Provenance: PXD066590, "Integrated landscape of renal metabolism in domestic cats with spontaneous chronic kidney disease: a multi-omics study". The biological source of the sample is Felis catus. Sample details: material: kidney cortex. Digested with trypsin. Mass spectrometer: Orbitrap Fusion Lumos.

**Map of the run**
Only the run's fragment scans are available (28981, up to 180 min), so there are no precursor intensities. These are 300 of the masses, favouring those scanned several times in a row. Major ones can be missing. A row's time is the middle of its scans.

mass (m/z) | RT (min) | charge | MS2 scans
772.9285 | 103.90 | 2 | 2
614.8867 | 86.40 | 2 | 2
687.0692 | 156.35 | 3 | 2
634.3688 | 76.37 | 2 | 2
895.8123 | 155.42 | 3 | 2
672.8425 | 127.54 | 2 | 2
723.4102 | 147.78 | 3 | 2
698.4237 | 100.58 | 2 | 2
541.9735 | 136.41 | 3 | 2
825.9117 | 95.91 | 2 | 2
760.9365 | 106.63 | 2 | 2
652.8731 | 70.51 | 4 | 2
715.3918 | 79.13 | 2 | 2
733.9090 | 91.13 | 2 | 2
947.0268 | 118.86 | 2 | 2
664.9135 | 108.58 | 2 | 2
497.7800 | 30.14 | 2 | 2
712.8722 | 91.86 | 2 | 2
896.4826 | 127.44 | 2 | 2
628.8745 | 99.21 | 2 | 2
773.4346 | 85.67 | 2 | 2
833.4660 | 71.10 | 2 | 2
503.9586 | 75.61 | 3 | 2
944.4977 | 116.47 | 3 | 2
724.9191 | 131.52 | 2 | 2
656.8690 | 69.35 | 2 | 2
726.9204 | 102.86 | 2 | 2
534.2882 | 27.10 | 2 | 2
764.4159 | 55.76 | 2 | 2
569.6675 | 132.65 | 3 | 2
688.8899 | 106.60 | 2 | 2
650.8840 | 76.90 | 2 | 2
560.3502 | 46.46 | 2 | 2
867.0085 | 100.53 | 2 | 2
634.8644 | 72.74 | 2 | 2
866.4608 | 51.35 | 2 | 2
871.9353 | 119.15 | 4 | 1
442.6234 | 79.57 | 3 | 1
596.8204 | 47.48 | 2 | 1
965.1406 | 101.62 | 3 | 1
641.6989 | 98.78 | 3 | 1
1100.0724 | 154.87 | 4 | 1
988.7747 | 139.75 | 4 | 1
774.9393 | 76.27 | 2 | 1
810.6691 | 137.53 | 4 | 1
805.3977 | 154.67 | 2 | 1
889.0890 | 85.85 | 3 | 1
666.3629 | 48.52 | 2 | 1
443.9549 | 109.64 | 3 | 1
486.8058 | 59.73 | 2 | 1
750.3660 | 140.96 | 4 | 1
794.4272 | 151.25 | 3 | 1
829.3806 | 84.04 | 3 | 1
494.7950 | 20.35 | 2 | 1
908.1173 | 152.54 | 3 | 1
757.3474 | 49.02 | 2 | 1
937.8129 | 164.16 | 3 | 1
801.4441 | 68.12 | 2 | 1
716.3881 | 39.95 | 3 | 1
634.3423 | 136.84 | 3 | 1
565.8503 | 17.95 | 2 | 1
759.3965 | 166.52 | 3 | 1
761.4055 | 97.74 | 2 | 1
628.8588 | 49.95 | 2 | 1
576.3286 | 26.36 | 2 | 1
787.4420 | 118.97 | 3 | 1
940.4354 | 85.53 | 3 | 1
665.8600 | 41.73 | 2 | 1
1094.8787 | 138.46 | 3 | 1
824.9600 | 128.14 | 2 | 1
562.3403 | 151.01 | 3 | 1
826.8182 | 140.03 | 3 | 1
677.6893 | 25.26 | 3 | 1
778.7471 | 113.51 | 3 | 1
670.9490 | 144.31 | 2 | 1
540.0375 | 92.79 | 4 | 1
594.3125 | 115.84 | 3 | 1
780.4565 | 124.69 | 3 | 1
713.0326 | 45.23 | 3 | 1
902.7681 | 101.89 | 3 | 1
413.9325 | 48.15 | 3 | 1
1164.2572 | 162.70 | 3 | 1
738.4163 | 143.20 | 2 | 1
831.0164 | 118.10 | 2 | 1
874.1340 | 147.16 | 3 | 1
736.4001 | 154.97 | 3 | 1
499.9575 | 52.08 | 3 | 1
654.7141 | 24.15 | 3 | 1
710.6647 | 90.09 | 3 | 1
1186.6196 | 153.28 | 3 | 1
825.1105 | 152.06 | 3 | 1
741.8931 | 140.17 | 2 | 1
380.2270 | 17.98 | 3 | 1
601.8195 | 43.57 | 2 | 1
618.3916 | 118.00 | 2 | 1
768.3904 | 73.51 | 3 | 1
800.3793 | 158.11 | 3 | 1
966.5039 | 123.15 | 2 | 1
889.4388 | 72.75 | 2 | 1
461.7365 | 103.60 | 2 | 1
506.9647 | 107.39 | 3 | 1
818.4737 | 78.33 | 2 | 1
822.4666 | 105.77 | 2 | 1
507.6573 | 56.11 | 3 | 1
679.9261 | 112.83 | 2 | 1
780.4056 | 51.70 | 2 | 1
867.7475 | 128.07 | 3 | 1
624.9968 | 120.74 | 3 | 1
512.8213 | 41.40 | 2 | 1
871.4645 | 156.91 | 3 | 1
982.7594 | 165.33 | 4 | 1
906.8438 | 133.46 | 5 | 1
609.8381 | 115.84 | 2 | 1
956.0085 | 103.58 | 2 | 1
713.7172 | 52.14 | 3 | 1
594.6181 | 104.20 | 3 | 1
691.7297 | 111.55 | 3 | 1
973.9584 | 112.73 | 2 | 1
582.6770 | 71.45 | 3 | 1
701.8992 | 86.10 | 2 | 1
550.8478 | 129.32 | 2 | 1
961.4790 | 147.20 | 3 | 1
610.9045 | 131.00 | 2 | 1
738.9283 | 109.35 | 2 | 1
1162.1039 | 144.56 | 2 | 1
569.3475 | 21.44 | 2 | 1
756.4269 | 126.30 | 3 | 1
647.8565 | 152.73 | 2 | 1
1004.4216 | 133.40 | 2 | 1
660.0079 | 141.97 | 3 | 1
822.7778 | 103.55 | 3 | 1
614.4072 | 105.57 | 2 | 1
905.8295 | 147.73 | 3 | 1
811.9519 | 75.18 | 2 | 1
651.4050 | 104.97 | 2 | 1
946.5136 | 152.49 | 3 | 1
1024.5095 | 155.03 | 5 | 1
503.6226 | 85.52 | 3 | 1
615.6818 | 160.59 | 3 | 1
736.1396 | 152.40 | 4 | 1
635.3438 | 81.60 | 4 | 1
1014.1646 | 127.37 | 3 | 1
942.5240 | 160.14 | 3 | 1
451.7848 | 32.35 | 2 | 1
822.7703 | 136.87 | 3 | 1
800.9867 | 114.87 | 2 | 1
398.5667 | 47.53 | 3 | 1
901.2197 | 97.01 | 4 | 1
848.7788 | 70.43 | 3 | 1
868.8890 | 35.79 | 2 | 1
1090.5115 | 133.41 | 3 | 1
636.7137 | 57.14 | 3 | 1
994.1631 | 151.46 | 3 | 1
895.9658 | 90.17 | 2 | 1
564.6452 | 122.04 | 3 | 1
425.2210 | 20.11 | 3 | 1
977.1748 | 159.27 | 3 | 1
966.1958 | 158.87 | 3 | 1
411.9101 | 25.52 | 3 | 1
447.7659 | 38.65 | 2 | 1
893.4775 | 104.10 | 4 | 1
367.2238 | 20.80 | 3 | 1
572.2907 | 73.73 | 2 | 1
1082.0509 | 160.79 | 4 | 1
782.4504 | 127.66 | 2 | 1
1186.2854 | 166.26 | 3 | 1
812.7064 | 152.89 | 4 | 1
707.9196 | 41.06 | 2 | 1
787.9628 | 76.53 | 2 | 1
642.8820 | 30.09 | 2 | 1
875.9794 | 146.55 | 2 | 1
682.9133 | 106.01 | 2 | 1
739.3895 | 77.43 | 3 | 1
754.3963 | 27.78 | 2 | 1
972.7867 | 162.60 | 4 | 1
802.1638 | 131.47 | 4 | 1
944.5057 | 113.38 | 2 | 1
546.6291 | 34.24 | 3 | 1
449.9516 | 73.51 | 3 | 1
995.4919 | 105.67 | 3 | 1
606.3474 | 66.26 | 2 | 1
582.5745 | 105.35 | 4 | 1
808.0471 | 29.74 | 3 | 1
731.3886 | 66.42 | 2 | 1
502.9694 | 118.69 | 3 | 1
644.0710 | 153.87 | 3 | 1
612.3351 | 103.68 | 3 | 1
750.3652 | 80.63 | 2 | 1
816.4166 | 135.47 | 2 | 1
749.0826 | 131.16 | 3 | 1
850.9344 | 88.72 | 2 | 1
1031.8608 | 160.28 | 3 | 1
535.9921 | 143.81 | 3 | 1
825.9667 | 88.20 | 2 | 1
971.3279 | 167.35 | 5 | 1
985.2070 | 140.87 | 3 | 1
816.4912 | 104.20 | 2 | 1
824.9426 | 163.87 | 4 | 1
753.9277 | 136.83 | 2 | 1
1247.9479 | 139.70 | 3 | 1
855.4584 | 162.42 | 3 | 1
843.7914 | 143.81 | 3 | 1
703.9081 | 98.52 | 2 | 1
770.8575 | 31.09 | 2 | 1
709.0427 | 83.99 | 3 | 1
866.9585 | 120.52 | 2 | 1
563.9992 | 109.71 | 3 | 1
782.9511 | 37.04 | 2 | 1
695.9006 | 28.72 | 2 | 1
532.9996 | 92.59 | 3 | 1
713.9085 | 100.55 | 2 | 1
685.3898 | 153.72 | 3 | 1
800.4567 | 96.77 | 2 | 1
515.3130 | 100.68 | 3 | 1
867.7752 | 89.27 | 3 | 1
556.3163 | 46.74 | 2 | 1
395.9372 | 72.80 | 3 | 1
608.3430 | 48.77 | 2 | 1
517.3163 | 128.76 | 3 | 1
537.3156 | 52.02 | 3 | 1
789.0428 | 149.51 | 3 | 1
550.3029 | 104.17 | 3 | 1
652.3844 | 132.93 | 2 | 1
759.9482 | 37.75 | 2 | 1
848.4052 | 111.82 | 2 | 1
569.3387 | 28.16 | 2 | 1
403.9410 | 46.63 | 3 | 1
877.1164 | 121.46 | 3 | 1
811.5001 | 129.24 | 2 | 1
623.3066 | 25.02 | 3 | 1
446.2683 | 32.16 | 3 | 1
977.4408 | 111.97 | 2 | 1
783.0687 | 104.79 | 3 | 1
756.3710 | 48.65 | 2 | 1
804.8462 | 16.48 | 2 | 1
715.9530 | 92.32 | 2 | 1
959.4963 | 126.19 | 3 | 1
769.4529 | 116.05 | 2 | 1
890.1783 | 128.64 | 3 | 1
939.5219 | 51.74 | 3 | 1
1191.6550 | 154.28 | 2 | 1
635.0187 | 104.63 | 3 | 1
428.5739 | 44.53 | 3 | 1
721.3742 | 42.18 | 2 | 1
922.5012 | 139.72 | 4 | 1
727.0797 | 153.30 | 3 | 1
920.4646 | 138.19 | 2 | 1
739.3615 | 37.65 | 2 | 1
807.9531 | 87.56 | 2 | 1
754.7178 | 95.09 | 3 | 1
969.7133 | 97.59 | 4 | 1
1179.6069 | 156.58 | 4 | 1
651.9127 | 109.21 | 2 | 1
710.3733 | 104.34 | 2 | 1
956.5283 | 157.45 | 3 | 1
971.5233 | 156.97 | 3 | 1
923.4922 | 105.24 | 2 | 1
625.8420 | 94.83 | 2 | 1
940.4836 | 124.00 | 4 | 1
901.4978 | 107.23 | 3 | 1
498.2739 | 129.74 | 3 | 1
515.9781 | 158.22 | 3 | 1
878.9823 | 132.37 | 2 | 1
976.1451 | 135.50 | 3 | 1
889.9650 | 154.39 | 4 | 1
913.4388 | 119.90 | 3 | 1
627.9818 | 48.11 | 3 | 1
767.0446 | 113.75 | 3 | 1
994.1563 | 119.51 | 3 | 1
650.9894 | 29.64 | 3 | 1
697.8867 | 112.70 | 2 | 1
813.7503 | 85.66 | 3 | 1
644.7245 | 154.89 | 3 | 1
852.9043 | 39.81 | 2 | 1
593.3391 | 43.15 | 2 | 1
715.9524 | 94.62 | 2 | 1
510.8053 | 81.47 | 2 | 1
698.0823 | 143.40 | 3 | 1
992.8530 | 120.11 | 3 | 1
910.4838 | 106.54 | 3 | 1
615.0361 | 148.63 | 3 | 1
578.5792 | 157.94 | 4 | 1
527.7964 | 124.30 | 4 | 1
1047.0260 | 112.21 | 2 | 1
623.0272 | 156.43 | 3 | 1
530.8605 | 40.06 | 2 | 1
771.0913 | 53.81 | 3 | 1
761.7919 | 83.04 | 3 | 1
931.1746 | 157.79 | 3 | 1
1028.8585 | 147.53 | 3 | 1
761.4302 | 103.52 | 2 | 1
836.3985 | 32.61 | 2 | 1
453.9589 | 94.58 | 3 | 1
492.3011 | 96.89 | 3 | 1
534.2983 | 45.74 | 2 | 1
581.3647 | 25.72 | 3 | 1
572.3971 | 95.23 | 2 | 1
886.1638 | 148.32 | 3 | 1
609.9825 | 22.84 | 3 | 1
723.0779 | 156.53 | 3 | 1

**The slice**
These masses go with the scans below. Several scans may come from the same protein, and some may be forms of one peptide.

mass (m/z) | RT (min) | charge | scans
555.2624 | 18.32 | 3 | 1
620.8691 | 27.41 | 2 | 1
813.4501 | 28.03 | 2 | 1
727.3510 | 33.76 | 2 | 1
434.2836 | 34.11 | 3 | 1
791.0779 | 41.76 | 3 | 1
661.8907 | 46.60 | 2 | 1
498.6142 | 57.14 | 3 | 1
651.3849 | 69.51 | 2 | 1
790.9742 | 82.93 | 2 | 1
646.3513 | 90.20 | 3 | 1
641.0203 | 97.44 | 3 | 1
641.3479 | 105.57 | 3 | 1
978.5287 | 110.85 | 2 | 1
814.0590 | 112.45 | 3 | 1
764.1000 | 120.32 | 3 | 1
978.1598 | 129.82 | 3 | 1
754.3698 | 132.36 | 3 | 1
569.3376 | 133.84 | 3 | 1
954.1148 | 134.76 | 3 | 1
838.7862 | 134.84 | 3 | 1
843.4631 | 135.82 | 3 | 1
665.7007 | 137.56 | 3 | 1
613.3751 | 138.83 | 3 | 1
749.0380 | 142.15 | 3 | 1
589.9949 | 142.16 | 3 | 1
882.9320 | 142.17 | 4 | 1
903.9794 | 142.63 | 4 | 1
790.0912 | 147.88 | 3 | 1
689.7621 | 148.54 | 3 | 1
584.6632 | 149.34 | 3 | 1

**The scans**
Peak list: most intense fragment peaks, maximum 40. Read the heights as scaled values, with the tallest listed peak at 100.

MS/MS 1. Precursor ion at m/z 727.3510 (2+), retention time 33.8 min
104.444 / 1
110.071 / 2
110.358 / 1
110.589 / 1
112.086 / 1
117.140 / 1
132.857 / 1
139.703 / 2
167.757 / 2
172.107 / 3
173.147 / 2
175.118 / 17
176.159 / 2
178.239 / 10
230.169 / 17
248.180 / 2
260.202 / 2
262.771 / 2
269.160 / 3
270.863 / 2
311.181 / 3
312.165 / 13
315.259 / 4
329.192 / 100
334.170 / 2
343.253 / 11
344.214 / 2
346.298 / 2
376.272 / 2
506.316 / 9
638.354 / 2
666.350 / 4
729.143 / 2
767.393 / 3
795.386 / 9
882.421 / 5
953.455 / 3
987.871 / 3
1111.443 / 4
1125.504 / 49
Interpretation: [+229.1629]-LYC[+57.0215]ESAGDPGR
Posterior probability: 99%
Source protein: isoleucine--tRNA ligase (IARS2, A0ABI7W322)
Fragment ions:
329.192 y3
1125.504 b8
230.169 whole tag
175.118 y1
312.165 y3-NH3
343.253 b1
795.386 b4
506.316 b2
882.421 b5
315.259 a1
666.350 b3
1111.443 y10
767.393 a4
311.181 y3-H2O
953.455 b6
638.354 a3
112.086 immonium R-NH3

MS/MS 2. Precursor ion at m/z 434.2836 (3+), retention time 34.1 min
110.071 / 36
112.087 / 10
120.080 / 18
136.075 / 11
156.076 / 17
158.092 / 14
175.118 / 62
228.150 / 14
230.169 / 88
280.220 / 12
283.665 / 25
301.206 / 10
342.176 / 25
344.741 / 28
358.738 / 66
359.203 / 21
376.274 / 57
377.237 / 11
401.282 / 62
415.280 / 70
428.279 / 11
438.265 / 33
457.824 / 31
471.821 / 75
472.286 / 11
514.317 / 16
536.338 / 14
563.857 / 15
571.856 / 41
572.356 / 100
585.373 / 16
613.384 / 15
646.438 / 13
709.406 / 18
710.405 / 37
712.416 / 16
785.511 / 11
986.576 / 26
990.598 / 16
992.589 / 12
Interpretation: [+229.1629]-K[+229.1629]ELLPSR
Posterior probability: 95%
Source protein: Methylcrotonoyl-CoA carboxylase 1 (MCCC1, A0ABI7YYC7)
Fragment ions:
230.169 whole tag
471.821 b4++
415.280 b3++
358.738 b2++
175.118 y1
342.176 y3-NH3
359.203 y3
585.373 y5
158.092 y1-NH3
428.279 precursor-H2O+++
472.286 y4
112.087 immonium R-NH3

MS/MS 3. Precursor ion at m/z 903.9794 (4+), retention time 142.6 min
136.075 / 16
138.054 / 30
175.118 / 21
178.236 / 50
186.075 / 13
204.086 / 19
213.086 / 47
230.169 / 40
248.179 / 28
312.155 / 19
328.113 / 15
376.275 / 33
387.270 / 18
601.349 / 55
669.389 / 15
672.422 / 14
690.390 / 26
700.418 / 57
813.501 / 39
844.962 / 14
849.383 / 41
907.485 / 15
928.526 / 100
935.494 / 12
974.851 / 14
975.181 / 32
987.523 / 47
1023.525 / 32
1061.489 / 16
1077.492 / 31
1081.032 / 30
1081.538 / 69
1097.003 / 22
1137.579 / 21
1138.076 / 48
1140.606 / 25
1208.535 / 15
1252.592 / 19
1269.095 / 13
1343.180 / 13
Interpretation: [+229.1629]-SLGNVIDPDVVIN[+0.9840]GGQDQSK[+229.1629]EPPYGADVLR isolated at M+1
Posterior probability: 90%
Source protein: isoleucine--tRNA ligase (IARS2, A0ABI7W322)
Fragment ions:
928.526 b7
1081.538 y18++ iso1
700.418 b5
601.349 b4
1138.076 y19++ iso1
213.086 internal DP
987.523 y9
230.169 whole tag
813.501 b6
1023.525 y17++
1081.032 y18++
1140.606 b9
175.118 y1
1137.579 y19++
312.155 internal PDV
387.270 y3
136.075 immonium Y
328.113 internal DPD
672.422 a5
844.962 y13++

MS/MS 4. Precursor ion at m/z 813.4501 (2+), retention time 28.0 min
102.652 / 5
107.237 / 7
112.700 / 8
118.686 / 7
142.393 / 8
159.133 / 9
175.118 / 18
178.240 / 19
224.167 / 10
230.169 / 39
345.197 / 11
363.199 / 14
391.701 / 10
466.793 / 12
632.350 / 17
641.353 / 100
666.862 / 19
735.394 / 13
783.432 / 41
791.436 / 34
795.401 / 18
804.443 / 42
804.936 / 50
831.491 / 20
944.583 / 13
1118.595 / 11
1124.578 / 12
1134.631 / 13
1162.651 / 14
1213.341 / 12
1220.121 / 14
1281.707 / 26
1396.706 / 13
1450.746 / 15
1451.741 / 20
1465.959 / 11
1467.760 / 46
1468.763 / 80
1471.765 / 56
Interpretation: [+229.1629]-DK[+229.1629]EISMTSTR
Posterior probability: 99%
Source protein: Protein AMBP (AMBP, E1CJT2)
Fragment ions:
641.353 y9++
804.936 precursor-NH3++
804.443 precursor-H2O++
230.169 whole tag
1281.707 y9
831.491 b3
666.862 b8-H2O++
175.118 y1
795.401 y7
632.350 b7++
1162.651 b6
363.199 y3
944.583 b4
345.197 b1

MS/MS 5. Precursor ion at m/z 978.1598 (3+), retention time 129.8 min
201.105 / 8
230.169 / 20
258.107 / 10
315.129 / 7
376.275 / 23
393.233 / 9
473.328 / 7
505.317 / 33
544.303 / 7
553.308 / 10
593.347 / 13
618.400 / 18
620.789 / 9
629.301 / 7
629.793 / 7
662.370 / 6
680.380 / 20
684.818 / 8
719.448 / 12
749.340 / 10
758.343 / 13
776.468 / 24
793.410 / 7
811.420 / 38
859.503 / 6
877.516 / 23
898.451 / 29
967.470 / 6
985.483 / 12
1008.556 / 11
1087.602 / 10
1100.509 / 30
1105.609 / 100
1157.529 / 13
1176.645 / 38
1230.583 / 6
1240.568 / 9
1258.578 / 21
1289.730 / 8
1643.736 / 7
Interpretation: [+229.1629]-YLSSMSSDGTQEGAIAPMTGTIEK[+229.1629]
Posterior probability: 99%
Source protein: Methylcrotonoyl-CoA carboxylase 1 (MCCC1, A0ABI7YYC7)
Fragment ions:
1105.609 y8
1176.645 y9
811.420 b5
505.317 y2
1100.509 b8
898.451 b6
776.468 y5
376.275 y1
877.516 y6
1258.578 b10
230.169 whole tag
680.380 b4
618.400 y3
1157.529 b9
593.347 b3
985.483 b7
719.448 y4
1008.556 y7
553.308 y8++
1087.602 y8-H2O
258.107 internal QE
393.233 b1
1240.568 b10-H2O
1289.730 y10
1643.736 b14
315.129 internal QEG
793.410 b5-H2O
544.303 y8-H2O++
1230.583 a10
662.370 b4-H2O
967.470 b7-H2O
859.503 y6-H2O

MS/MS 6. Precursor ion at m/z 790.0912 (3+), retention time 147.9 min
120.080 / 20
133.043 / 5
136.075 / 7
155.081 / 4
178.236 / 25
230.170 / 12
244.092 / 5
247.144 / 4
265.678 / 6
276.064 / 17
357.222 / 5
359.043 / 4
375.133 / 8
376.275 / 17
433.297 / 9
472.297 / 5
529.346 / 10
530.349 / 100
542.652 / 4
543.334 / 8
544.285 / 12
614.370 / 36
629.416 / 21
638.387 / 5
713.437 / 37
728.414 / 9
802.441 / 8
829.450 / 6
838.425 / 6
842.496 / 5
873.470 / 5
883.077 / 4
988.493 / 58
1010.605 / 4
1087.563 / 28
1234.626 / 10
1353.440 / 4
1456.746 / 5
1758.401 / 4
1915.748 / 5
Interpretation: [+229.1629]-ELAAVC[+57.0215]DVFVENYVPGK[+229.1629]
Posterior probability: 99%
Source protein: Succinyl-CoA:glutarate-CoA transferase (SUGCT, A0ABI7XEL0)
Fragment ions:
530.349 y3
988.493 b7
713.437 b5
614.370 b4
1087.563 b8
629.416 y4
120.080 immonium F
376.275 y1
276.064 internal C[+57.0215]D
230.170 whole tag
1234.626 b9
433.297 y2
375.133 internal VC[+57.0215]D
543.334 b3
136.075 immonium Y
265.678 y3++
873.470 b6
472.297 b2
133.043 immonium C(cam)
244.092 internal EN
247.144 internal VF
155.081 internal PG

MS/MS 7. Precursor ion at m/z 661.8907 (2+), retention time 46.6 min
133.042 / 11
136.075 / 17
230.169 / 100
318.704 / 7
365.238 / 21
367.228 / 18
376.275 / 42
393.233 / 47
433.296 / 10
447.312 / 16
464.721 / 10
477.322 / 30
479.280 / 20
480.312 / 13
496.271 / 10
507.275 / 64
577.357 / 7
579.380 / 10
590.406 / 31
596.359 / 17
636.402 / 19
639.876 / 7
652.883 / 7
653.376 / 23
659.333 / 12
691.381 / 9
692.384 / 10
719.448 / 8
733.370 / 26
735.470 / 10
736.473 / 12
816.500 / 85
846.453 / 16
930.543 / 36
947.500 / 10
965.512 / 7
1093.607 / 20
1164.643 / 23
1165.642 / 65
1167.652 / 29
Interpretation: [+229.1629]-YNPELTK[+229.1629]
Posterior probability: 99%
Source protein: Phospholipid/glycerol acyltransferase domain-containing protein (AGPAT5, A0ABI7VVJ4)
Fragment ions:
230.169 whole tag
816.500 y5
507.275 b2
393.233 b1
376.275 y1
930.543 y6
590.406 y3
477.322 y2
733.370 b4
653.376 precursor-NH3++
365.238 a1
479.280 a2
136.075 immonium Y
846.453 b5
947.500 b6
719.448 y4
652.883 precursor-H2O++

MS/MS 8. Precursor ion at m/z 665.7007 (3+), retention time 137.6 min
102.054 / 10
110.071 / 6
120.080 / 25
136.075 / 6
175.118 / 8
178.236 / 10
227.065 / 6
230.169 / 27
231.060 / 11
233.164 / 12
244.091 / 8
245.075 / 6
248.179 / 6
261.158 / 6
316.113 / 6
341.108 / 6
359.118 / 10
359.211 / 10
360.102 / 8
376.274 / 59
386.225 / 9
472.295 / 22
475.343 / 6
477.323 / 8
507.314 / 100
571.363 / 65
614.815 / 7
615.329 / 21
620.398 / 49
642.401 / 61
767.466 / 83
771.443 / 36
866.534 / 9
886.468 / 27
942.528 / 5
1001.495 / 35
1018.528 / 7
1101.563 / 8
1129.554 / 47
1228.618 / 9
Interpretation: [+229.1629]-EIVAEDDQVFLMK[+229.1629]
Posterior probability: 99%
Source protein: Dynein light intermediate chain (DYNC1LI1, A0ABI7WZB2)
Fragment ions:
507.314 y2
767.466 y4
571.363 b3
642.401 b4
376.274 y1
620.398 y3
1129.554 b8
771.443 b5
1001.495 b7
886.468 b6
230.169 whole tag
120.080 immonium F
472.295 b2
233.164 internal FL-CO
231.060 internal DD
359.118 internal DDQ
359.211 b1
102.054 immonium E
1228.618 b9
866.534 y5
244.091 internal DQ
1101.563 a8
360.102 internal EDD
227.065 internal ED-H2O
245.075 internal ED
316.113 internal AED
261.158 internal FL

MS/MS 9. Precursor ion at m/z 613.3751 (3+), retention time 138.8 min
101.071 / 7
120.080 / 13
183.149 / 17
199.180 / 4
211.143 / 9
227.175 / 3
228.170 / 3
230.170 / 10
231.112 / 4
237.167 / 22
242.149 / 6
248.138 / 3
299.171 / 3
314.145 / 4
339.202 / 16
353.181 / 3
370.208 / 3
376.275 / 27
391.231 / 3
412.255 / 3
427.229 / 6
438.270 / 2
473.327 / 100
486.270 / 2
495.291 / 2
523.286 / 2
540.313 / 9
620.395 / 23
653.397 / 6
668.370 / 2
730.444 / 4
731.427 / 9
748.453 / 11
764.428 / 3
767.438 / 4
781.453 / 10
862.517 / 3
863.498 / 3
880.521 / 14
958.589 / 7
Interpretation: LLGQQIQVPIQFPK[+229.1629]
Posterior probability: 99%
Source protein: DSBA-like thioredoxin domain-containing protein (GSTK1, A0ABI7Y9V5)
Fragment ions:
473.327 y2
376.275 y1
620.395 y3
237.167 y2++
183.149 internal PI-CO
339.202 internal PIQ
880.521 b8
120.080 immonium F
748.453 y4
230.170 whole tag
781.453 b7
731.427 y4-NH3
540.313 b5
211.143 internal PI
101.071 immonium Q
958.589 y6
242.149 internal QI
427.229 internal LGQQ
653.397 b6
199.180 a2
314.145 internal GQQ
730.444 y4-H2O
863.498 b8-NH3
370.208 internal QQI
227.175 b2
412.255 b4
299.171 internal LGQ
862.517 b8-H2O
764.428 b7-NH3
486.270 internal PIQF
523.286 b5-NH3
438.270 internal IQVP

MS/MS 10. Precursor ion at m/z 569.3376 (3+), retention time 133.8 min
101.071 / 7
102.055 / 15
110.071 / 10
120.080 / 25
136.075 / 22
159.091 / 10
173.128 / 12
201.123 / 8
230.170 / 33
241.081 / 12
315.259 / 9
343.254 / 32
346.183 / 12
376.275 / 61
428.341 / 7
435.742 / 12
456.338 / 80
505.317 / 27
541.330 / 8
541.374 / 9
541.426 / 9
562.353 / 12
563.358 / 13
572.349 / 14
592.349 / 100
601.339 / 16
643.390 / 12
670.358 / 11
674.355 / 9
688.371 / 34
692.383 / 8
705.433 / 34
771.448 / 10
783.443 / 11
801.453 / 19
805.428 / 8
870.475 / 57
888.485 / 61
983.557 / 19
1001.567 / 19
Interpretation: [+229.1629]-LEESLSIISEK[+229.1629]
Posterior probability: 99%
Source protein: Protein phosphatase 1 regulatory subunit 21 (PPP1R21, A0ABI7X8P7)
Fragment ions:
592.349 y3
888.485 b6
376.275 y1
870.475 b6-H2O
688.371 b4
705.433 y4
230.170 whole tag
343.254 b1
505.317 y2
801.453 b5
983.557 b7-H2O
1001.567 b7
601.339 b3
102.055 immonium E
173.128 internal SL-CO
670.358 b4-H2O
783.443 b5-H2O
315.259 a1
201.123 internal SL

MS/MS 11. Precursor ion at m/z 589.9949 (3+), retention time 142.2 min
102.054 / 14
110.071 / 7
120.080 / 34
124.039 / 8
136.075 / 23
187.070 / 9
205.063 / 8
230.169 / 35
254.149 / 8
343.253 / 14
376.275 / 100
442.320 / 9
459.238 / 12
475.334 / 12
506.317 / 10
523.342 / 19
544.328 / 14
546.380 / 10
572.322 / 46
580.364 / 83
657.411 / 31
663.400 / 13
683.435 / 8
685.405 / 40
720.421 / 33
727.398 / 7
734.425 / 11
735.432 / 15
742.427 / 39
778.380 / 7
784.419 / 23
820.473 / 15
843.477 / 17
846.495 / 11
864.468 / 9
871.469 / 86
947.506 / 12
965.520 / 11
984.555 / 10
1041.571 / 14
Interpretation: [+229.1629]-DNLLGELGM[+15.9949]GFK[+229.1629]
Posterior probability: 99%
Source protein: short-chain acyl-CoA dehydrogenase (ACADS, A0ABI7YVR7)
Fragment ions:
376.275 y1
871.469 b6
580.364 y3
572.322 b3
685.405 b4
742.427 b5
230.169 whole tag
120.080 immonium F
720.421 y5-CH4SO
657.411 a4
784.419 y5
523.342 y2
843.477 a6
1041.571 b8
544.328 a3
102.054 immonium E
663.400 y4-CH4SO
459.238 b2
984.555 b7
506.317 y2-NH3
187.070 internal GE
205.063 internal GM[+15.9949]
727.398 y4

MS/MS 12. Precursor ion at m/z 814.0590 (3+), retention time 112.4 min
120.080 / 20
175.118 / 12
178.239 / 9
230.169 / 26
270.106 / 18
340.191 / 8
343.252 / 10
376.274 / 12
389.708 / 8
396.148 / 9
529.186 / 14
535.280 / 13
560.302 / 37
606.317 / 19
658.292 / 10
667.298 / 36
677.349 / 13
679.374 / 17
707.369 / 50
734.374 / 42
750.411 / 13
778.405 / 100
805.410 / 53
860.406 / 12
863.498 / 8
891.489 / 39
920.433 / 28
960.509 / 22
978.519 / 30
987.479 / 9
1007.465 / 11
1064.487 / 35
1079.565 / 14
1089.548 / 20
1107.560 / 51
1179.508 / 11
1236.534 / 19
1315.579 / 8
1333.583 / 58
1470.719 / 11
Interpretation: [+229.1629]-IGC[+57.0215]FALSEPGN[+0.9840]GSDAGAASTTAR
Posterior probability: 99%
Source protein: short-chain acyl-CoA dehydrogenase (ACADS, A0ABI7YVR7)
Fragment ions:
778.405 b5
1333.583 y15
805.410 y9
1107.560 b8
707.369 b4
734.374 y8
891.489 b6
560.302 b3
667.298 y15++
1064.487 y12
978.519 b7
920.433 y10
230.169 whole tag
960.509 b7-H2O
1089.548 b8-H2O
120.080 immonium F
606.317 y6
1236.534 y14
270.106 internal PGN[+0.9840]
679.374 a4
1079.565 a8
529.186 internal PGN[+0.9840]GSD
750.411 a5
535.280 y5
677.349 y7
175.118 y1
1179.508 y13
1007.465 y11
343.252 b1
658.292 y15-H2O++
863.498 a6
1315.579 y15-H2O

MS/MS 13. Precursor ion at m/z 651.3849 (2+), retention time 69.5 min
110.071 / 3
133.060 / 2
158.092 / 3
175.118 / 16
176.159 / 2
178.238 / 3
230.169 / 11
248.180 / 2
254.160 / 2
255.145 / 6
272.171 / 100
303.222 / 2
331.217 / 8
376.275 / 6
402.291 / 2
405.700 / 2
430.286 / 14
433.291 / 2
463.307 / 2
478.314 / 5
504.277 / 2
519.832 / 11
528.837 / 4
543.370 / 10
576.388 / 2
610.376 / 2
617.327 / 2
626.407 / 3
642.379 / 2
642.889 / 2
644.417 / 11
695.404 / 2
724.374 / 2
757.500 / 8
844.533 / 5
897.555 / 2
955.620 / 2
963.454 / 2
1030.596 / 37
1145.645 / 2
Interpretation: [+229.1629]-TVITLSADPR
Posterior probability: 99%
Source protein: Alpha-mannosidase (MAN2A1, A0ABI7Y408)
Fragment ions:
272.171 y2
1030.596 b8
175.118 y1
430.286 b2
644.417 b4
230.169 whole tag
543.370 b3
757.500 b5
331.217 b1
255.145 y2-NH3
844.533 b6
626.407 b4-H2O
158.092 y1-NH3
402.291 a2
254.160 y2-H2O
303.222 a1
642.379 precursor-H2O++
897.555 b7-H2O

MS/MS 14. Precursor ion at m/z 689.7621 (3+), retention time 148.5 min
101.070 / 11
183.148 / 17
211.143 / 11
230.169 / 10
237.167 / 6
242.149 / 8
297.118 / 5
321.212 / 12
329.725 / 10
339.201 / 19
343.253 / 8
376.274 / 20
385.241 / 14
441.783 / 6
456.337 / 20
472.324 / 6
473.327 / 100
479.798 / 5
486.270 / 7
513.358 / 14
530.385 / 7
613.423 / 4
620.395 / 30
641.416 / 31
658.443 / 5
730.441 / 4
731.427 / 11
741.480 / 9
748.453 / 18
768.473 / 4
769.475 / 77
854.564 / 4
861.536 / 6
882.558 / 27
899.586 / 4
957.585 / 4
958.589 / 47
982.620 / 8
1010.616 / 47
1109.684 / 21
Compared with scan 9, this peptide measures about 229.16 Da heavier. Shared peaks include that scan's y1, y2, y2++, y3, y4 and y6. Moved by the same mass: that scan's b2 to 456.337, b4 to 641.416, b5 to 769.475, b6 to 882.558, b7 to 1010.616.
Interpretation: [+229.1629]-LLGQQIQVPIQFPK[+229.1629]
Posterior probability: 99%
Source protein: DSBA-like thioredoxin domain-containing protein (GSTK1, A0ABI7Y9V5)
Fragment ions:
473.327 y2
769.475 b5
958.589 y6
1010.616 b7
641.416 b4
620.395 y3
882.558 b6
1109.684 b8
376.274 y1
456.337 b2
339.201 internal PIQ
748.453 y4
183.148 internal PI-CO
513.358 b3
101.070 immonium Q
731.427 y4-NH3
211.143 internal PI
230.169 whole tag
741.480 a5
242.149 internal QI
982.620 a7
343.253 b1
486.270 internal PIQF
861.536 y5
237.167 y2++
479.798 y6++
730.441 y4-H2O
854.564 a6
613.423 a4

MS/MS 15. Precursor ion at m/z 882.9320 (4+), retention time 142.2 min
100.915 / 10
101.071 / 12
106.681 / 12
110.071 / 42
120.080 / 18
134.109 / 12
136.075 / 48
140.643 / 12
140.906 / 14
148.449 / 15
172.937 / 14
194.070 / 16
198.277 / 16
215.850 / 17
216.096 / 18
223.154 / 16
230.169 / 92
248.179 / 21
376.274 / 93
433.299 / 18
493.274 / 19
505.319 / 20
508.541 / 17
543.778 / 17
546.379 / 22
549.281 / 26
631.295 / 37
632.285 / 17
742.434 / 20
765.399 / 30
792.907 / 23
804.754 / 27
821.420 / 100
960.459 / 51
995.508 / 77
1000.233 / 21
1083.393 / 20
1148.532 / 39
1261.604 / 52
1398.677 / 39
Interpretation: [+229.1629]-IYAEDPDNNFMPGAGPLVHLSTPQADLC[+57.0215]TR
Posterior probability: 60%
Source protein: Methylcrotonoyl-CoA carboxylase 1 (MCCC1, A0ABI7YYC7), if the peptide is right
Fragment ions:
821.420 b5
230.169 whole tag
995.508 y19++
1261.604 b9
960.459 y8
136.075 immonium Y
110.071 immonium H
1398.677 y12
1148.532 y10
549.281 y4
493.274 internal PGAGPL
120.080 immonium F
101.071 immonium Q

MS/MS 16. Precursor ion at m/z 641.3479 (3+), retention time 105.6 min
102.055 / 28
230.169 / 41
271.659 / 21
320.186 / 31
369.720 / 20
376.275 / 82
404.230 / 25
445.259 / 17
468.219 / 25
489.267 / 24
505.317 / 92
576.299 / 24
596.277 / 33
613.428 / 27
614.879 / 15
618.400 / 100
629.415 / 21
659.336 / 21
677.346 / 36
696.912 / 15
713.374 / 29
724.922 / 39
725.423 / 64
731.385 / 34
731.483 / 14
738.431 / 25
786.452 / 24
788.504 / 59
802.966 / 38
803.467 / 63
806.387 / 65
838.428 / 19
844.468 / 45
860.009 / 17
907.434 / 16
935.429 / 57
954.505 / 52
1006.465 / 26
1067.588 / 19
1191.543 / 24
Interpretation: [+229.1629]-AGMSTEQ[+0.9840]AQGLLEK[+229.1629]
Posterior probability: 99%
Source protein: DSBA-like thioredoxin domain-containing protein (GSTK1, A0ABI7Y9V5)
Fragment ions:
618.400 y3
505.317 y2
376.275 y1
806.387 b6
788.504 y5
935.429 b7
230.169 whole tag
677.346 b5
102.055 immonium E
1006.465 b8
489.267 b3
1191.543 b10
576.299 b4
659.336 b5-H2O
907.434 a7
731.483 y4

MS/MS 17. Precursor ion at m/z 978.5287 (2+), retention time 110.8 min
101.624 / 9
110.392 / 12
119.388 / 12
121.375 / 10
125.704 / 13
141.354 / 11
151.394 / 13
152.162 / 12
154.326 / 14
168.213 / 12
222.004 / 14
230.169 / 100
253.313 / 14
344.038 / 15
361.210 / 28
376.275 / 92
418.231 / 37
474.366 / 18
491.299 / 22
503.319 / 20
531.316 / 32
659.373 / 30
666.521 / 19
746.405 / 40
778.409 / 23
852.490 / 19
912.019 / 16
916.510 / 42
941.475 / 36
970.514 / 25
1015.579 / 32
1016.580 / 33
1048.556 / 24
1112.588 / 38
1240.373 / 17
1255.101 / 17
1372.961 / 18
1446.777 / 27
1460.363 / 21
Interpretation: [+229.1629]-MGIQSVAVYSEADK[+229.1629]
Posterior probability: 99%
Source protein: Methylcrotonoyl-CoA carboxylase 1 (MCCC1, A0ABI7YYC7)
Fragment ions:
230.169 whole tag
376.275 y1
916.510 b7
746.405 b5
418.231 b2
941.475 y6
1016.580 b8 iso1
531.316 b3
1015.579 b8
659.373 b4
361.210 b1
778.409 y5
491.299 y2
503.319 a3

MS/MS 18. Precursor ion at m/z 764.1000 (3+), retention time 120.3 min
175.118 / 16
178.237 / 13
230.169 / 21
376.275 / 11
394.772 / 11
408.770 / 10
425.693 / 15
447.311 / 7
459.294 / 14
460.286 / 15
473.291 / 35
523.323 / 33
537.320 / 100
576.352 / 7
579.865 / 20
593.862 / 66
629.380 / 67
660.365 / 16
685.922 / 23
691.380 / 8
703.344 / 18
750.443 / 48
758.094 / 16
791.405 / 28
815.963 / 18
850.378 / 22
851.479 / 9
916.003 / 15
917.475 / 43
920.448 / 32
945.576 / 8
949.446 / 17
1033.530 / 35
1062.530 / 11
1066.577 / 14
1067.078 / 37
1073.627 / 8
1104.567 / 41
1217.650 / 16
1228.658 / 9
Interpretation: [+229.1629]-K[+229.1629]TQEQLALEMAELTAR
Posterior probability: 99%
Source protein: FERM domain-containing protein (MSN, A0ABI7X2K5)
Fragment ions:
537.320 b5++
629.380 b7++
593.862 b6++
750.443 b9++
1104.567 y10
1033.530 y9
473.291 b4++
920.448 y8
791.405 y7
685.922 b8++
230.169 whole tag
815.963 b10++
660.365 y6
1217.650 y11
758.094 precursor-H2O+++
175.118 y1
916.003 b12++
460.286 y4
408.770 b3++
851.479 b11++
1073.627 b5
945.576 b4
Another precursor seems to contribute: [+229.1629]-DGDSVM[+15.9949]VLPTIPEDEAK[+229.1629] (3+), giving y1 376.275, y2 447.311, y3 576.352, y4 691.380, b5 703.344, b6 850.378, y6 917.475, b7 949.446, b8 1062.530, y9 1228.658

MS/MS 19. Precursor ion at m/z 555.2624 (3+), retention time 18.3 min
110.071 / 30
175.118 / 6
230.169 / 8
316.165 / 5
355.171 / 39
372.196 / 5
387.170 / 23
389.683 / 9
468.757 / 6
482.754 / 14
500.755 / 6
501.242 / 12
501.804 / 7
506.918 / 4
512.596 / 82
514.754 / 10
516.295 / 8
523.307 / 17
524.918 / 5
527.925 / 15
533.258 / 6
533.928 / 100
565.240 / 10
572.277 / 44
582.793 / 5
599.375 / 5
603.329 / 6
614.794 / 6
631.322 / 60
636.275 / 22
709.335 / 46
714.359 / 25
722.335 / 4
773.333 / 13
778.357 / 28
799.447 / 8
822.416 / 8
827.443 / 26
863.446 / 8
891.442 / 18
Interpretation: [+229.1629]-TANDM[+15.9949]IHAENM[+15.9949]R
Posterior probability: 99%
Source protein: FERM domain-containing protein (MSN, A0ABI7X2K5)
Fragment ions:
533.928 precursor-CH4SO+++
631.322 b4
709.335 y6-CH4SO
572.277 y5-CH4SO
355.171 y6-CH4SO++
110.071 immonium H
778.357 b5
827.443 b6-CH4SO
714.359 b5-CH4SO
387.170 y6++
636.275 y5
891.442 b6
773.333 y6
501.242 y4-CH4SO
514.754 b7++
565.240 y4
516.295 b3
822.416 y7-CH4SO
230.169 whole tag
863.446 a6
603.329 a4
175.118 y1
614.794 b9++
372.196 y3-CH4SO

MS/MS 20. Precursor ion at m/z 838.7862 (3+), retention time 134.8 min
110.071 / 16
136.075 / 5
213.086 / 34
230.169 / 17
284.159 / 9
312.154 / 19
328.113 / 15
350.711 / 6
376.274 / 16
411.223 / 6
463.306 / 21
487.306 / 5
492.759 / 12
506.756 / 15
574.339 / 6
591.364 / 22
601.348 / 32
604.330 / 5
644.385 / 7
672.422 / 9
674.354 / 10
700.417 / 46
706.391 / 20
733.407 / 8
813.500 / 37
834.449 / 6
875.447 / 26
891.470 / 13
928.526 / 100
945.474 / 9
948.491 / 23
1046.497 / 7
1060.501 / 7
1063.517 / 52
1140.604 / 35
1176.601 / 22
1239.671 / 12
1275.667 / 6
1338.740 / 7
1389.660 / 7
Interpretation: [+229.1629]-SLGNVIDPDVVIN[+0.9840]GGQDQSK[+229.1629]
Posterior probability: 90%
Source protein: isoleucine--tRNA ligase (IARS2, A0ABI7W322)
Fragment ions:
928.526 b7
1063.517 y8
700.417 b5
813.500 b6
1140.604 b9
213.086 internal DP
601.348 b4
948.491 y7
591.364 y3
1176.601 y9
463.306 y2
706.391 y4
312.154 internal PDV
230.169 whole tag
376.274 y1
328.113 internal DPD
891.470 y6
1239.671 b10
672.422 a5
1338.740 b11
1046.497 y8-NH3
834.449 y5
574.339 y3-NH3
1275.667 y10
411.223 internal PDVV
487.306 b3

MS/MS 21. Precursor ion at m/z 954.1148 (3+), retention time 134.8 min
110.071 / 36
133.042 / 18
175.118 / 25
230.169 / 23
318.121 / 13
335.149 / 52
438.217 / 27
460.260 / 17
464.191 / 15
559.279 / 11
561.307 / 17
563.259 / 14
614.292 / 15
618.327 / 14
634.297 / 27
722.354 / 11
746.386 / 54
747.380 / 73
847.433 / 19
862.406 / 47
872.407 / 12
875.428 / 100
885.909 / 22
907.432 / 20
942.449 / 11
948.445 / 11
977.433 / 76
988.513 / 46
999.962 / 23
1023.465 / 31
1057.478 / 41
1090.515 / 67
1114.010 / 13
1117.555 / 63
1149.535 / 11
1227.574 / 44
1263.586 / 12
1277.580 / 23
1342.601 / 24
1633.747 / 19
Interpretation: [+229.1629]-TETGQELEC[+57.0215]LQDHLDDLAVEC[+57.0215]R
Posterior probability: 99%
Source protein: Golgi apparatus protein 1 (GLG1, A0ABI7W0W0)
Fragment ions:
875.428 b6
977.433 y8
747.380 y6
1090.515 y9
1117.555 b8
746.386 b5
335.149 y2
862.406 y7
988.513 b7
1227.574 y10
1057.478 b16++
110.071 immonium H
634.297 y5
175.118 y1
1342.601 y11
1277.580 b9
999.962 b15++
230.169 whole tag
885.909 b13++
847.433 a6
1633.747 b12
133.042 immonium C(cam)
561.307 b3
460.260 b2
614.292 y10++
464.191 y3
618.327 b4
563.259 y4
1114.010 b17++
318.121 y2-NH3
1263.586 b20++
942.449 b14++
1149.535 b18++
948.445 precursor-NH3+++

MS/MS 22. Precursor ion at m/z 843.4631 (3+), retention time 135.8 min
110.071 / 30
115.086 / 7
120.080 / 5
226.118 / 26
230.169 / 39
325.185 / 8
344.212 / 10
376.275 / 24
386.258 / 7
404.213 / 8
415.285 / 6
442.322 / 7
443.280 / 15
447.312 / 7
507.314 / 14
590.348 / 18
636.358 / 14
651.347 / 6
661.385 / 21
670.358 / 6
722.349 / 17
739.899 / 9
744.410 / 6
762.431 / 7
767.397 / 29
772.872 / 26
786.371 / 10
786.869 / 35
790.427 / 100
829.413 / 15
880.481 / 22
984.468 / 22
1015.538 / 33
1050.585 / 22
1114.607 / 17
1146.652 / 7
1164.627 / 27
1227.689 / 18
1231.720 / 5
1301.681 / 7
Interpretation: [+229.1629]-NVFAEPQVLHNGLIMEMK[+229.1629]
Posterior probability: 99%
Source protein: Succinyl-CoA:glutarate-CoA transferase (SUGCT, A0ABI7XEL0)
Fragment ions:
790.427 b5
230.169 whole tag
1015.538 b7
110.071 immonium H
767.397 y4
1164.627 y8
226.118 internal PQ
376.275 y1
880.481 y5
1050.585 y7
661.385 b4
590.348 b3
1227.689 b9
1114.607 b8
443.280 b2
507.314 y2
636.358 y3
344.212 b1
739.899 b11++
325.185 internal PQV
1301.681 y9
762.431 a5
415.285 a2
651.347 y9++
120.080 immonium F

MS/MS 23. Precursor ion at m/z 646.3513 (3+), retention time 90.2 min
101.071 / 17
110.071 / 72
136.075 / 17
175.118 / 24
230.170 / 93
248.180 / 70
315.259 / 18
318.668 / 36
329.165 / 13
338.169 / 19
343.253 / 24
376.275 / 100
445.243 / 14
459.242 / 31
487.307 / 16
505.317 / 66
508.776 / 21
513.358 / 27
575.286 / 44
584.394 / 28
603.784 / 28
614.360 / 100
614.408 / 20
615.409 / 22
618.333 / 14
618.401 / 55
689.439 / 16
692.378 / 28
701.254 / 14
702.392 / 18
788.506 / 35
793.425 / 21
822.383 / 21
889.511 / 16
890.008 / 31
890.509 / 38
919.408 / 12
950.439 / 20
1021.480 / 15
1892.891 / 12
Relative to scan 16, this peptide measures about 15.01 Da heavier. Shared peaks include that scan's y1, y2, y3 and y5. Moved by the same mass: that scan's b7 to 950.439, b8 to 1021.480.
Interpretation: [+229.1629]-AGM[+15.9949]STEQAQGLLEK[+229.1629]
Posterior probability: 99%
Source protein: DSBA-like thioredoxin domain-containing protein (GSTK1, A0ABI7Y9V5)
Fragment ions:
376.275 y1
230.170 whole tag
505.317 y2
618.401 y3
788.506 y5
822.383 b6
950.439 b7
101.071 immonium Q
487.307 y2-H2O
1021.480 b8

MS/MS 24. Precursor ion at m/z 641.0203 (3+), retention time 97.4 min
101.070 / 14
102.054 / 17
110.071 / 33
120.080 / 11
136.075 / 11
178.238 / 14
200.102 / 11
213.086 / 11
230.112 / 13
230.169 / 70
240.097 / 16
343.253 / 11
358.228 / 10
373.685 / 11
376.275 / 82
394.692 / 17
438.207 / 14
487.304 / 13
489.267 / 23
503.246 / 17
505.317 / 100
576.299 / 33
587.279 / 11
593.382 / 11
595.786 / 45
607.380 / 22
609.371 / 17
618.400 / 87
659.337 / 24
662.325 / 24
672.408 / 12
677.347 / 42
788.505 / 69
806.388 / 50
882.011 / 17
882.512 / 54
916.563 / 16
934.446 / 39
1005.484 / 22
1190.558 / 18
Compared with scan 16, this peptide measures about 0.98 Da lighter. The peaks in common include scan 16's b3, b4, b5, b6, y1, y2, y3 and y5. Shifted by that mass: scan 16's b7 to 934.446, b8 to 1005.484, b10 to 1190.558.
Interpretation: [+229.1629]-AGMSTEQAQGLLEK[+229.1629]
Posterior probability: 99%
Source protein: DSBA-like thioredoxin domain-containing protein (GSTK1, A0ABI7Y9V5)
Fragment ions:
505.317 y2
618.400 y3
376.275 y1
230.169 whole tag
788.505 y5
806.388 b6
677.347 b5
934.446 b7
576.299 b4
659.337 b5-H2O
489.267 b3
1005.484 b8
1190.558 b10
102.054 immonium E
916.563 y6
101.070 immonium Q
487.304 y2-H2O
200.102 internal QA
358.228 b2

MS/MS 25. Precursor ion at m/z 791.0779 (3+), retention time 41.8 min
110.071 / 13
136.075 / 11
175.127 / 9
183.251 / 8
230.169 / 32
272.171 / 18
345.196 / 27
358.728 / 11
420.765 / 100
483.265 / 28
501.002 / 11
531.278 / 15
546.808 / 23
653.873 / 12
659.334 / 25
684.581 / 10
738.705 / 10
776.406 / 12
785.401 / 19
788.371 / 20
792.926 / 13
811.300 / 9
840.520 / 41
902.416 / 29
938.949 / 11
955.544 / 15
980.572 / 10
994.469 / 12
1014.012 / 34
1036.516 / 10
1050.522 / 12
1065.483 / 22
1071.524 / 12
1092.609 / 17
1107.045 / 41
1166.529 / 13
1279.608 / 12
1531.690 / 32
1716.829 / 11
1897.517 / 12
Interpretation: [+229.1629]-DWQEGGYTIHDK[+229.1629]PNPR
Posterior probability: 99%
Source protein: long-chain-fatty-acid--CoA ligase (ACSL4, A0ABI7XE63)
Fragment ions:
420.765 y5++
840.520 y5
1014.012 y15++
1531.690 b11
230.169 whole tag
902.416 b6
483.265 y4
345.196 b1
659.334 b3
546.808 y7++
1065.483 b7
788.371 b4
785.401 precursor-NH3+++
272.171 y2
1092.609 y7
955.544 y6
531.278 b2
110.071 immonium H
1166.529 b8
1050.522 b14++
1279.608 b9
653.873 y9++
136.075 immonium Y

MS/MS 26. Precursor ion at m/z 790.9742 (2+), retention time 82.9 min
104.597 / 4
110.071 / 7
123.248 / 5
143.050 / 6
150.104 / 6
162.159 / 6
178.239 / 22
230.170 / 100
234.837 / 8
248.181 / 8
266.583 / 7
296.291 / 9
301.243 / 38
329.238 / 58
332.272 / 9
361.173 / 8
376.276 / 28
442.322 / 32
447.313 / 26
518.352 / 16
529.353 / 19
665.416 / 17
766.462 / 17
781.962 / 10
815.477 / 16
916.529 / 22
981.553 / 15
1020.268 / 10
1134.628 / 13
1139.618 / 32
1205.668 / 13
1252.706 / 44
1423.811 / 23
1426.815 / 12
Interpretation: [+229.1629]-VISASQTFAAK[+229.1629]
Posterior probability: 99%
Source protein: Phospholipid/glycerol acyltransferase domain-containing protein (AGPAT5, A0ABI7VVJ4)
Fragment ions:
230.170 whole tag
329.238 b1
1252.706 y10
301.243 a1
442.322 b2
1139.618 y9
376.276 y1
447.313 y2
916.529 b7
529.353 b3
665.416 y4
766.462 y5
518.352 y3
815.477 b6
981.553 y7
1134.628 b9
1205.668 b10
781.962 precursor-H2O++

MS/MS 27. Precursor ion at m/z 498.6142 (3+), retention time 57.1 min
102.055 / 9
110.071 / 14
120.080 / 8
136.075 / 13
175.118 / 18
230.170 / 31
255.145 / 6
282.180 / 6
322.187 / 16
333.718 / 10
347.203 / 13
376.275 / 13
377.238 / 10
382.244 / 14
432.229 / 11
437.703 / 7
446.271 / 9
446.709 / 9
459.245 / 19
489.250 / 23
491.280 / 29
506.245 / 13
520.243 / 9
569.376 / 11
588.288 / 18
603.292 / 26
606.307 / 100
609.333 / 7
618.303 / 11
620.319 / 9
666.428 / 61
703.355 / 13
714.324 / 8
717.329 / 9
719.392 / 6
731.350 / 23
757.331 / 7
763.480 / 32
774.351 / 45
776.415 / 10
Interpretation: [+229.1629]-DSGNQPPALLPR
Posterior probability: 99%
Source protein: DSBA-like thioredoxin domain-containing protein (GSTK1, A0ABI7Y9V5)
Fragment ions:
666.428 y6
763.480 y7
230.170 whole tag
603.292 b4
731.350 b5
489.250 b3
175.118 y1
382.244 y7++
703.355 a5
569.376 y5
432.229 b2
333.718 y6++
446.271 y8++
714.324 b5-NH3
255.145 y2-NH3
282.180 internal PAL
Another precursor seems to contribute: [+229.1629]-FNDLGEEHFR (3+), giving y2 322.187, y3 459.245, b2 491.280, y4 588.288, b3 606.307, y5 717.329, b4 719.392, y6 774.351, b5 776.415

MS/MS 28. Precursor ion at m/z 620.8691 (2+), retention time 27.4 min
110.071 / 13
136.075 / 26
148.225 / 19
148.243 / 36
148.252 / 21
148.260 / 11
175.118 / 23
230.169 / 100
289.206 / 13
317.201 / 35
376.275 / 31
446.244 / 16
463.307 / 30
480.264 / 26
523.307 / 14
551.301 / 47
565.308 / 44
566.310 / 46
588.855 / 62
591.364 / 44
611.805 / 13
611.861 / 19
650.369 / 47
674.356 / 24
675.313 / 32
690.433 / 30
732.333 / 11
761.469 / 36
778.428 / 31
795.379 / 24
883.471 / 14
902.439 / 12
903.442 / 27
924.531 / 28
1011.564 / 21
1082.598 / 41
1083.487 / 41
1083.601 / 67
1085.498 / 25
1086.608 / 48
Interpretation: [+229.1629]-SYAVQSK[+229.1629]
Posterior probability: 99%
Source protein: FERM domain-containing protein (MSN, A0ABI7X2K5)
Fragment ions:
230.169 whole tag
650.369 b4
551.301 b3
591.364 y3
761.469 y5
317.201 b1
778.428 b5
376.275 y1
463.307 y2
690.433 y4
924.531 y6
480.264 b2
136.075 immonium Y
611.861 precursor-H2O++
523.307 a3
289.206 a1

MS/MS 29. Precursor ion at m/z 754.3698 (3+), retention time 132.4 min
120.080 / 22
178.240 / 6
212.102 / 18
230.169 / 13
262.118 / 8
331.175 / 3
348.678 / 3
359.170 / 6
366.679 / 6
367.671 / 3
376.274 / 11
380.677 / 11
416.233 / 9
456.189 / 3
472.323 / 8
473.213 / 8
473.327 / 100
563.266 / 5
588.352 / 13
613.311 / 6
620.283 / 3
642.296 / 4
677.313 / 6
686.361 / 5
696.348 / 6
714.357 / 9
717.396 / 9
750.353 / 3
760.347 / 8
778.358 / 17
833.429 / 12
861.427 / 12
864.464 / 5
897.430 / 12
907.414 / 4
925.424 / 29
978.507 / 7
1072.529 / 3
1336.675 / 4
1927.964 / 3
Interpretation: [+229.1629]-ADM[+15.9949]NTFPNFNFEDPK[+229.1629]
Posterior probability: 99%
Source protein: ATP synthase peripheral stalk subunit F6, mitochondrial (ATP5PF, A0ABI7YEX0)
Fragment ions:
473.327 y2
925.424 b6
120.080 immonium F
212.102 internal PN
778.358 b5
588.352 y3
230.169 whole tag
861.427 b6-CH4SO
897.430 a6
376.274 y1
416.233 b2
717.396 y4
714.357 b5-CH4SO
262.118 internal NF
760.347 b5-H2O
473.213 internal PNFN
978.507 y6
613.311 b4-CH4SO
677.313 b4
359.170 internal FPN
864.464 y5
563.266 b3
907.414 b6-H2O
1336.675 y9
620.283 internal PNFNF
1072.529 b8-CH4SO

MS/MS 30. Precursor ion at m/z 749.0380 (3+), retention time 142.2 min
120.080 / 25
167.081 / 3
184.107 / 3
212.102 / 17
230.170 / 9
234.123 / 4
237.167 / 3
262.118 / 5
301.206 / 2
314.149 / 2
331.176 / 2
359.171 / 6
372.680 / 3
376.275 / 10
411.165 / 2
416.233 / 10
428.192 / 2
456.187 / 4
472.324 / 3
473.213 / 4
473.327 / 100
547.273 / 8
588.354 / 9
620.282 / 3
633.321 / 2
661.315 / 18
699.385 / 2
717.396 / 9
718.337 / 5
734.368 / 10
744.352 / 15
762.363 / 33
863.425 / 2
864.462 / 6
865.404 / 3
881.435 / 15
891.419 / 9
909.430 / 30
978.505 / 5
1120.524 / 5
Compared with scan 29, the neutral mass is about 16.00 Da lighter. Shared peaks include that scan's b2, y1, y2, y3, y4, y5 and y6. Moved by the same mass: that scan's b3 to 547.273, b4 to 661.315, b5 to 762.363, b6 to 909.430.
Interpretation: [+229.1629]-ADMNTFPNFNFEDPK[+229.1629]
Posterior probability: 99%
Source protein: ATP synthase peripheral stalk subunit F6, mitochondrial (ATP5PF, A0ABI7YEX0)
Fragment ions:
473.327 y2
762.363 b5
909.430 b6
120.080 immonium F
661.315 b4
212.102 internal PN
881.435 a6
744.352 b5-H2O
734.368 a5
416.233 b2
376.275 y1
230.170 whole tag
891.419 b6-H2O
588.354 y3
717.396 y4
547.273 b3
359.171 internal FPN
864.462 y5
1120.524 b8
262.118 internal NF
978.505 y6
473.213 internal PNFN
234.123 internal NF-CO
237.167 y2++
620.282 internal PNFNF
184.107 internal PN-CO
633.321 a4
699.385 y4-H2O
301.206 b1

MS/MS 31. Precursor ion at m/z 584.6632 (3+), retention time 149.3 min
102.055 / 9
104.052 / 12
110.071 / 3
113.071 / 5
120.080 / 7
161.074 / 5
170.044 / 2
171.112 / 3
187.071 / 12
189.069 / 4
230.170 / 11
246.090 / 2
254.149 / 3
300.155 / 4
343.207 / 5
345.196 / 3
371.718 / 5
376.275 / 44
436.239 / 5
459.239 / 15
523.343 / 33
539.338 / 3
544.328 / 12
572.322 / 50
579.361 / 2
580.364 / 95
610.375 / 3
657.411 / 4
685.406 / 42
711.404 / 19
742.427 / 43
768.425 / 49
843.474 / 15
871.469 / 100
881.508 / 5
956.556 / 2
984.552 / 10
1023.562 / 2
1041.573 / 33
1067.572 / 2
Compared with scan 11, this peptide measures about 16.00 Da lighter. Recurring here: scan 11's b4, b5, b6, b7, b8, y1, y2 and y3. Moved by the same mass: scan 11's y4 to 711.404, y5 to 768.425.
Interpretation: [+229.1629]-DNLLGELGMGFK[+229.1629]
Posterior probability: 99%
Source protein: short-chain acyl-CoA dehydrogenase (ACADS, A0ABI7YVR7)
Fragment ions:
871.469 b6
580.364 y3
572.322 b3
768.425 y5
376.275 y1
742.427 b5
685.406 b4
523.343 y2
1041.573 b8
711.404 y4
843.474 a6
459.239 b2
187.071 internal GE
104.052 immonium M
544.328 a3
230.170 whole tag
984.552 b7
102.055 immonium E
120.080 immonium F
161.074 internal GM-CO
881.508 y6
657.411 a4
189.069 internal GM
300.155 internal LGE
345.196 b1
171.112 internal LG
1023.562 b8-H2O
956.556 a7
246.090 internal GMG
1067.572 y8

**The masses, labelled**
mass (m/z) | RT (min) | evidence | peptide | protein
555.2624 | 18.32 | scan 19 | [+229.1629]-TANDM[+15.9949]IHAENM[+15.9949]R | MSN
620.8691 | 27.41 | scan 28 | [+229.1629]-SYAVQSK[+229.1629] | MSN
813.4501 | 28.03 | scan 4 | [+229.1629]-DK[+229.1629]EISMTSTR | AMBP
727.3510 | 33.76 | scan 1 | [+229.1629]-LYC[+57.0215]ESAGDPGR | IARS2
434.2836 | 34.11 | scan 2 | [+229.1629]-K[+229.1629]ELLPSR | MCCC1
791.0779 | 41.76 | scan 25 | [+229.1629]-DWQEGGYTIHDK[+229.1629]PNPR | ACSL4
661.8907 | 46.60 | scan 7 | [+229.1629]-YNPELTK[+229.1629] | AGPAT5
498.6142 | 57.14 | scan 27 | [+229.1629]-DSGNQPPALLPR | GSTK1
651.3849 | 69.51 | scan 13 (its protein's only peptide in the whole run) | [+229.1629]-TVITLSADPR | MAN2A1 (rests on one peptide)
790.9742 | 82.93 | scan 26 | [+229.1629]-VISASQTFAAK[+229.1629] | AGPAT5
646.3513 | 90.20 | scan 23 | [+229.1629]-AGM[+15.9949]STEQAQGLLEK[+229.1629] | GSTK1
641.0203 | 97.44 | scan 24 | [+229.1629]-AGMSTEQAQGLLEK[+229.1629] | GSTK1
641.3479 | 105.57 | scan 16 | [+229.1629]-AGMSTEQ[+0.9840]AQGLLEK[+229.1629] | GSTK1
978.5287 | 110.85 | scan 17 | [+229.1629]-MGIQSVAVYSEADK[+229.1629] | MCCC1
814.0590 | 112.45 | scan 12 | [+229.1629]-IGC[+57.0215]FALSEPGN[+0.9840]GSDAGAASTTAR | ACADS
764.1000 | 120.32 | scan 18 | [+229.1629]-K[+229.1629]TQEQLALEMAELTAR | MSN
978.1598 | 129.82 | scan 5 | [+229.1629]-YLSSMSSDGTQEGAIAPMTGTIEK[+229.1629] | MCCC1
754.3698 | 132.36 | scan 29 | [+229.1629]-ADM[+15.9949]NTFPNFNFEDPK[+229.1629] | ATP5PF
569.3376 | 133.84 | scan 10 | [+229.1629]-LEESLSIISEK[+229.1629] | PPP1R21
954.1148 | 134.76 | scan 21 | [+229.1629]-TETGQELEC[+57.0215]LQDHLDDLAVEC[+57.0215]R | GLG1
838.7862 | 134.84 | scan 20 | [+229.1629]-SLGNVIDPDVVIN[+0.9840]GGQDQSK[+229.1629] | IARS2
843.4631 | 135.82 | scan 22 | [+229.1629]-NVFAEPQVLHNGLIMEMK[+229.1629] | SUGCT
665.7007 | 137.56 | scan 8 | [+229.1629]-EIVAEDDQVFLMK[+229.1629] | DYNC1LI1
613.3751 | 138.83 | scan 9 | LLGQQIQVPIQFPK[+229.1629] | GSTK1
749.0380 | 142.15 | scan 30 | [+229.1629]-ADMNTFPNFNFEDPK[+229.1629] | ATP5PF
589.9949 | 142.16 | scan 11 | [+229.1629]-DNLLGELGM[+15.9949]GFK[+229.1629] | ACADS
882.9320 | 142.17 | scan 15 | [+229.1629]-IYAEDPDNNFMPGAGPLVHLSTPQADLC[+57.0215]TR (uncertain) | MCCC1, if the peptide is right
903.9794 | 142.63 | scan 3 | [+229.1629]-SLGNVIDPDVVIN[+0.9840]GGQDQSK[+229.1629]EPPYGADVLR isolated at M+1 | IARS2
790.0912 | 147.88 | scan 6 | [+229.1629]-ELAAVC[+57.0215]DVFVENYVPGK[+229.1629] | SUGCT
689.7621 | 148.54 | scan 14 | [+229.1629]-LLGQQIQVPIQFPK[+229.1629] | GSTK1
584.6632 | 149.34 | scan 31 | [+229.1629]-DNLLGELGMGFK[+229.1629] | ACADS

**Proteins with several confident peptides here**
- Scans 1, 3 and 20: 3 peptides of isoleucine--tRNA ligase (IARS2, A0ABI7W322). These scans cover residues 695-724 and 833-843 of its 1040 residues.
- Scans 2, 5 and 17: 3 peptides of Methylcrotonoyl-CoA carboxylase 1 (MCCC1, A0ABI7YYC7). These scans cover residues 71-84, 494-500 and 636-659 of its 725 residues. Scan 15 may belong here too.
- Scans 6 and 22: 2 peptides of Succinyl-CoA:glutarate-CoA transferase (SUGCT, A0ABI7XEL0). These scans cover residues 121-137 and 357-374 of its 438 residues.
- Scans 7 and 26: 2 peptides of Phospholipid/glycerol acyltransferase domain-containing protein (AGPAT5, A0ABI7VVJ4). These scans cover residues 177-194 of its 426 residues.
- Scans 9, 14, 16, 23, 24 and 27: 3 peptides of DSBA-like thioredoxin domain-containing protein (GSTK1, A0ABI7Y9V5). These scans cover residues 50-61, 72-85 and 145-158 of its 437 residues.
- Scans 11, 12 and 31: 2 peptides of short-chain acyl-CoA dehydrogenase (ACADS, A0ABI7YVR7). These scans cover residues 149-171 and 251-262 of its 412 residues.
- Scans 18, 19 and 28: 3 peptides of FERM domain-containing protein (MSN, A0ABI7X2K5). These scans cover residues 203-209, 488-503 and 615-626 of its 653 residues.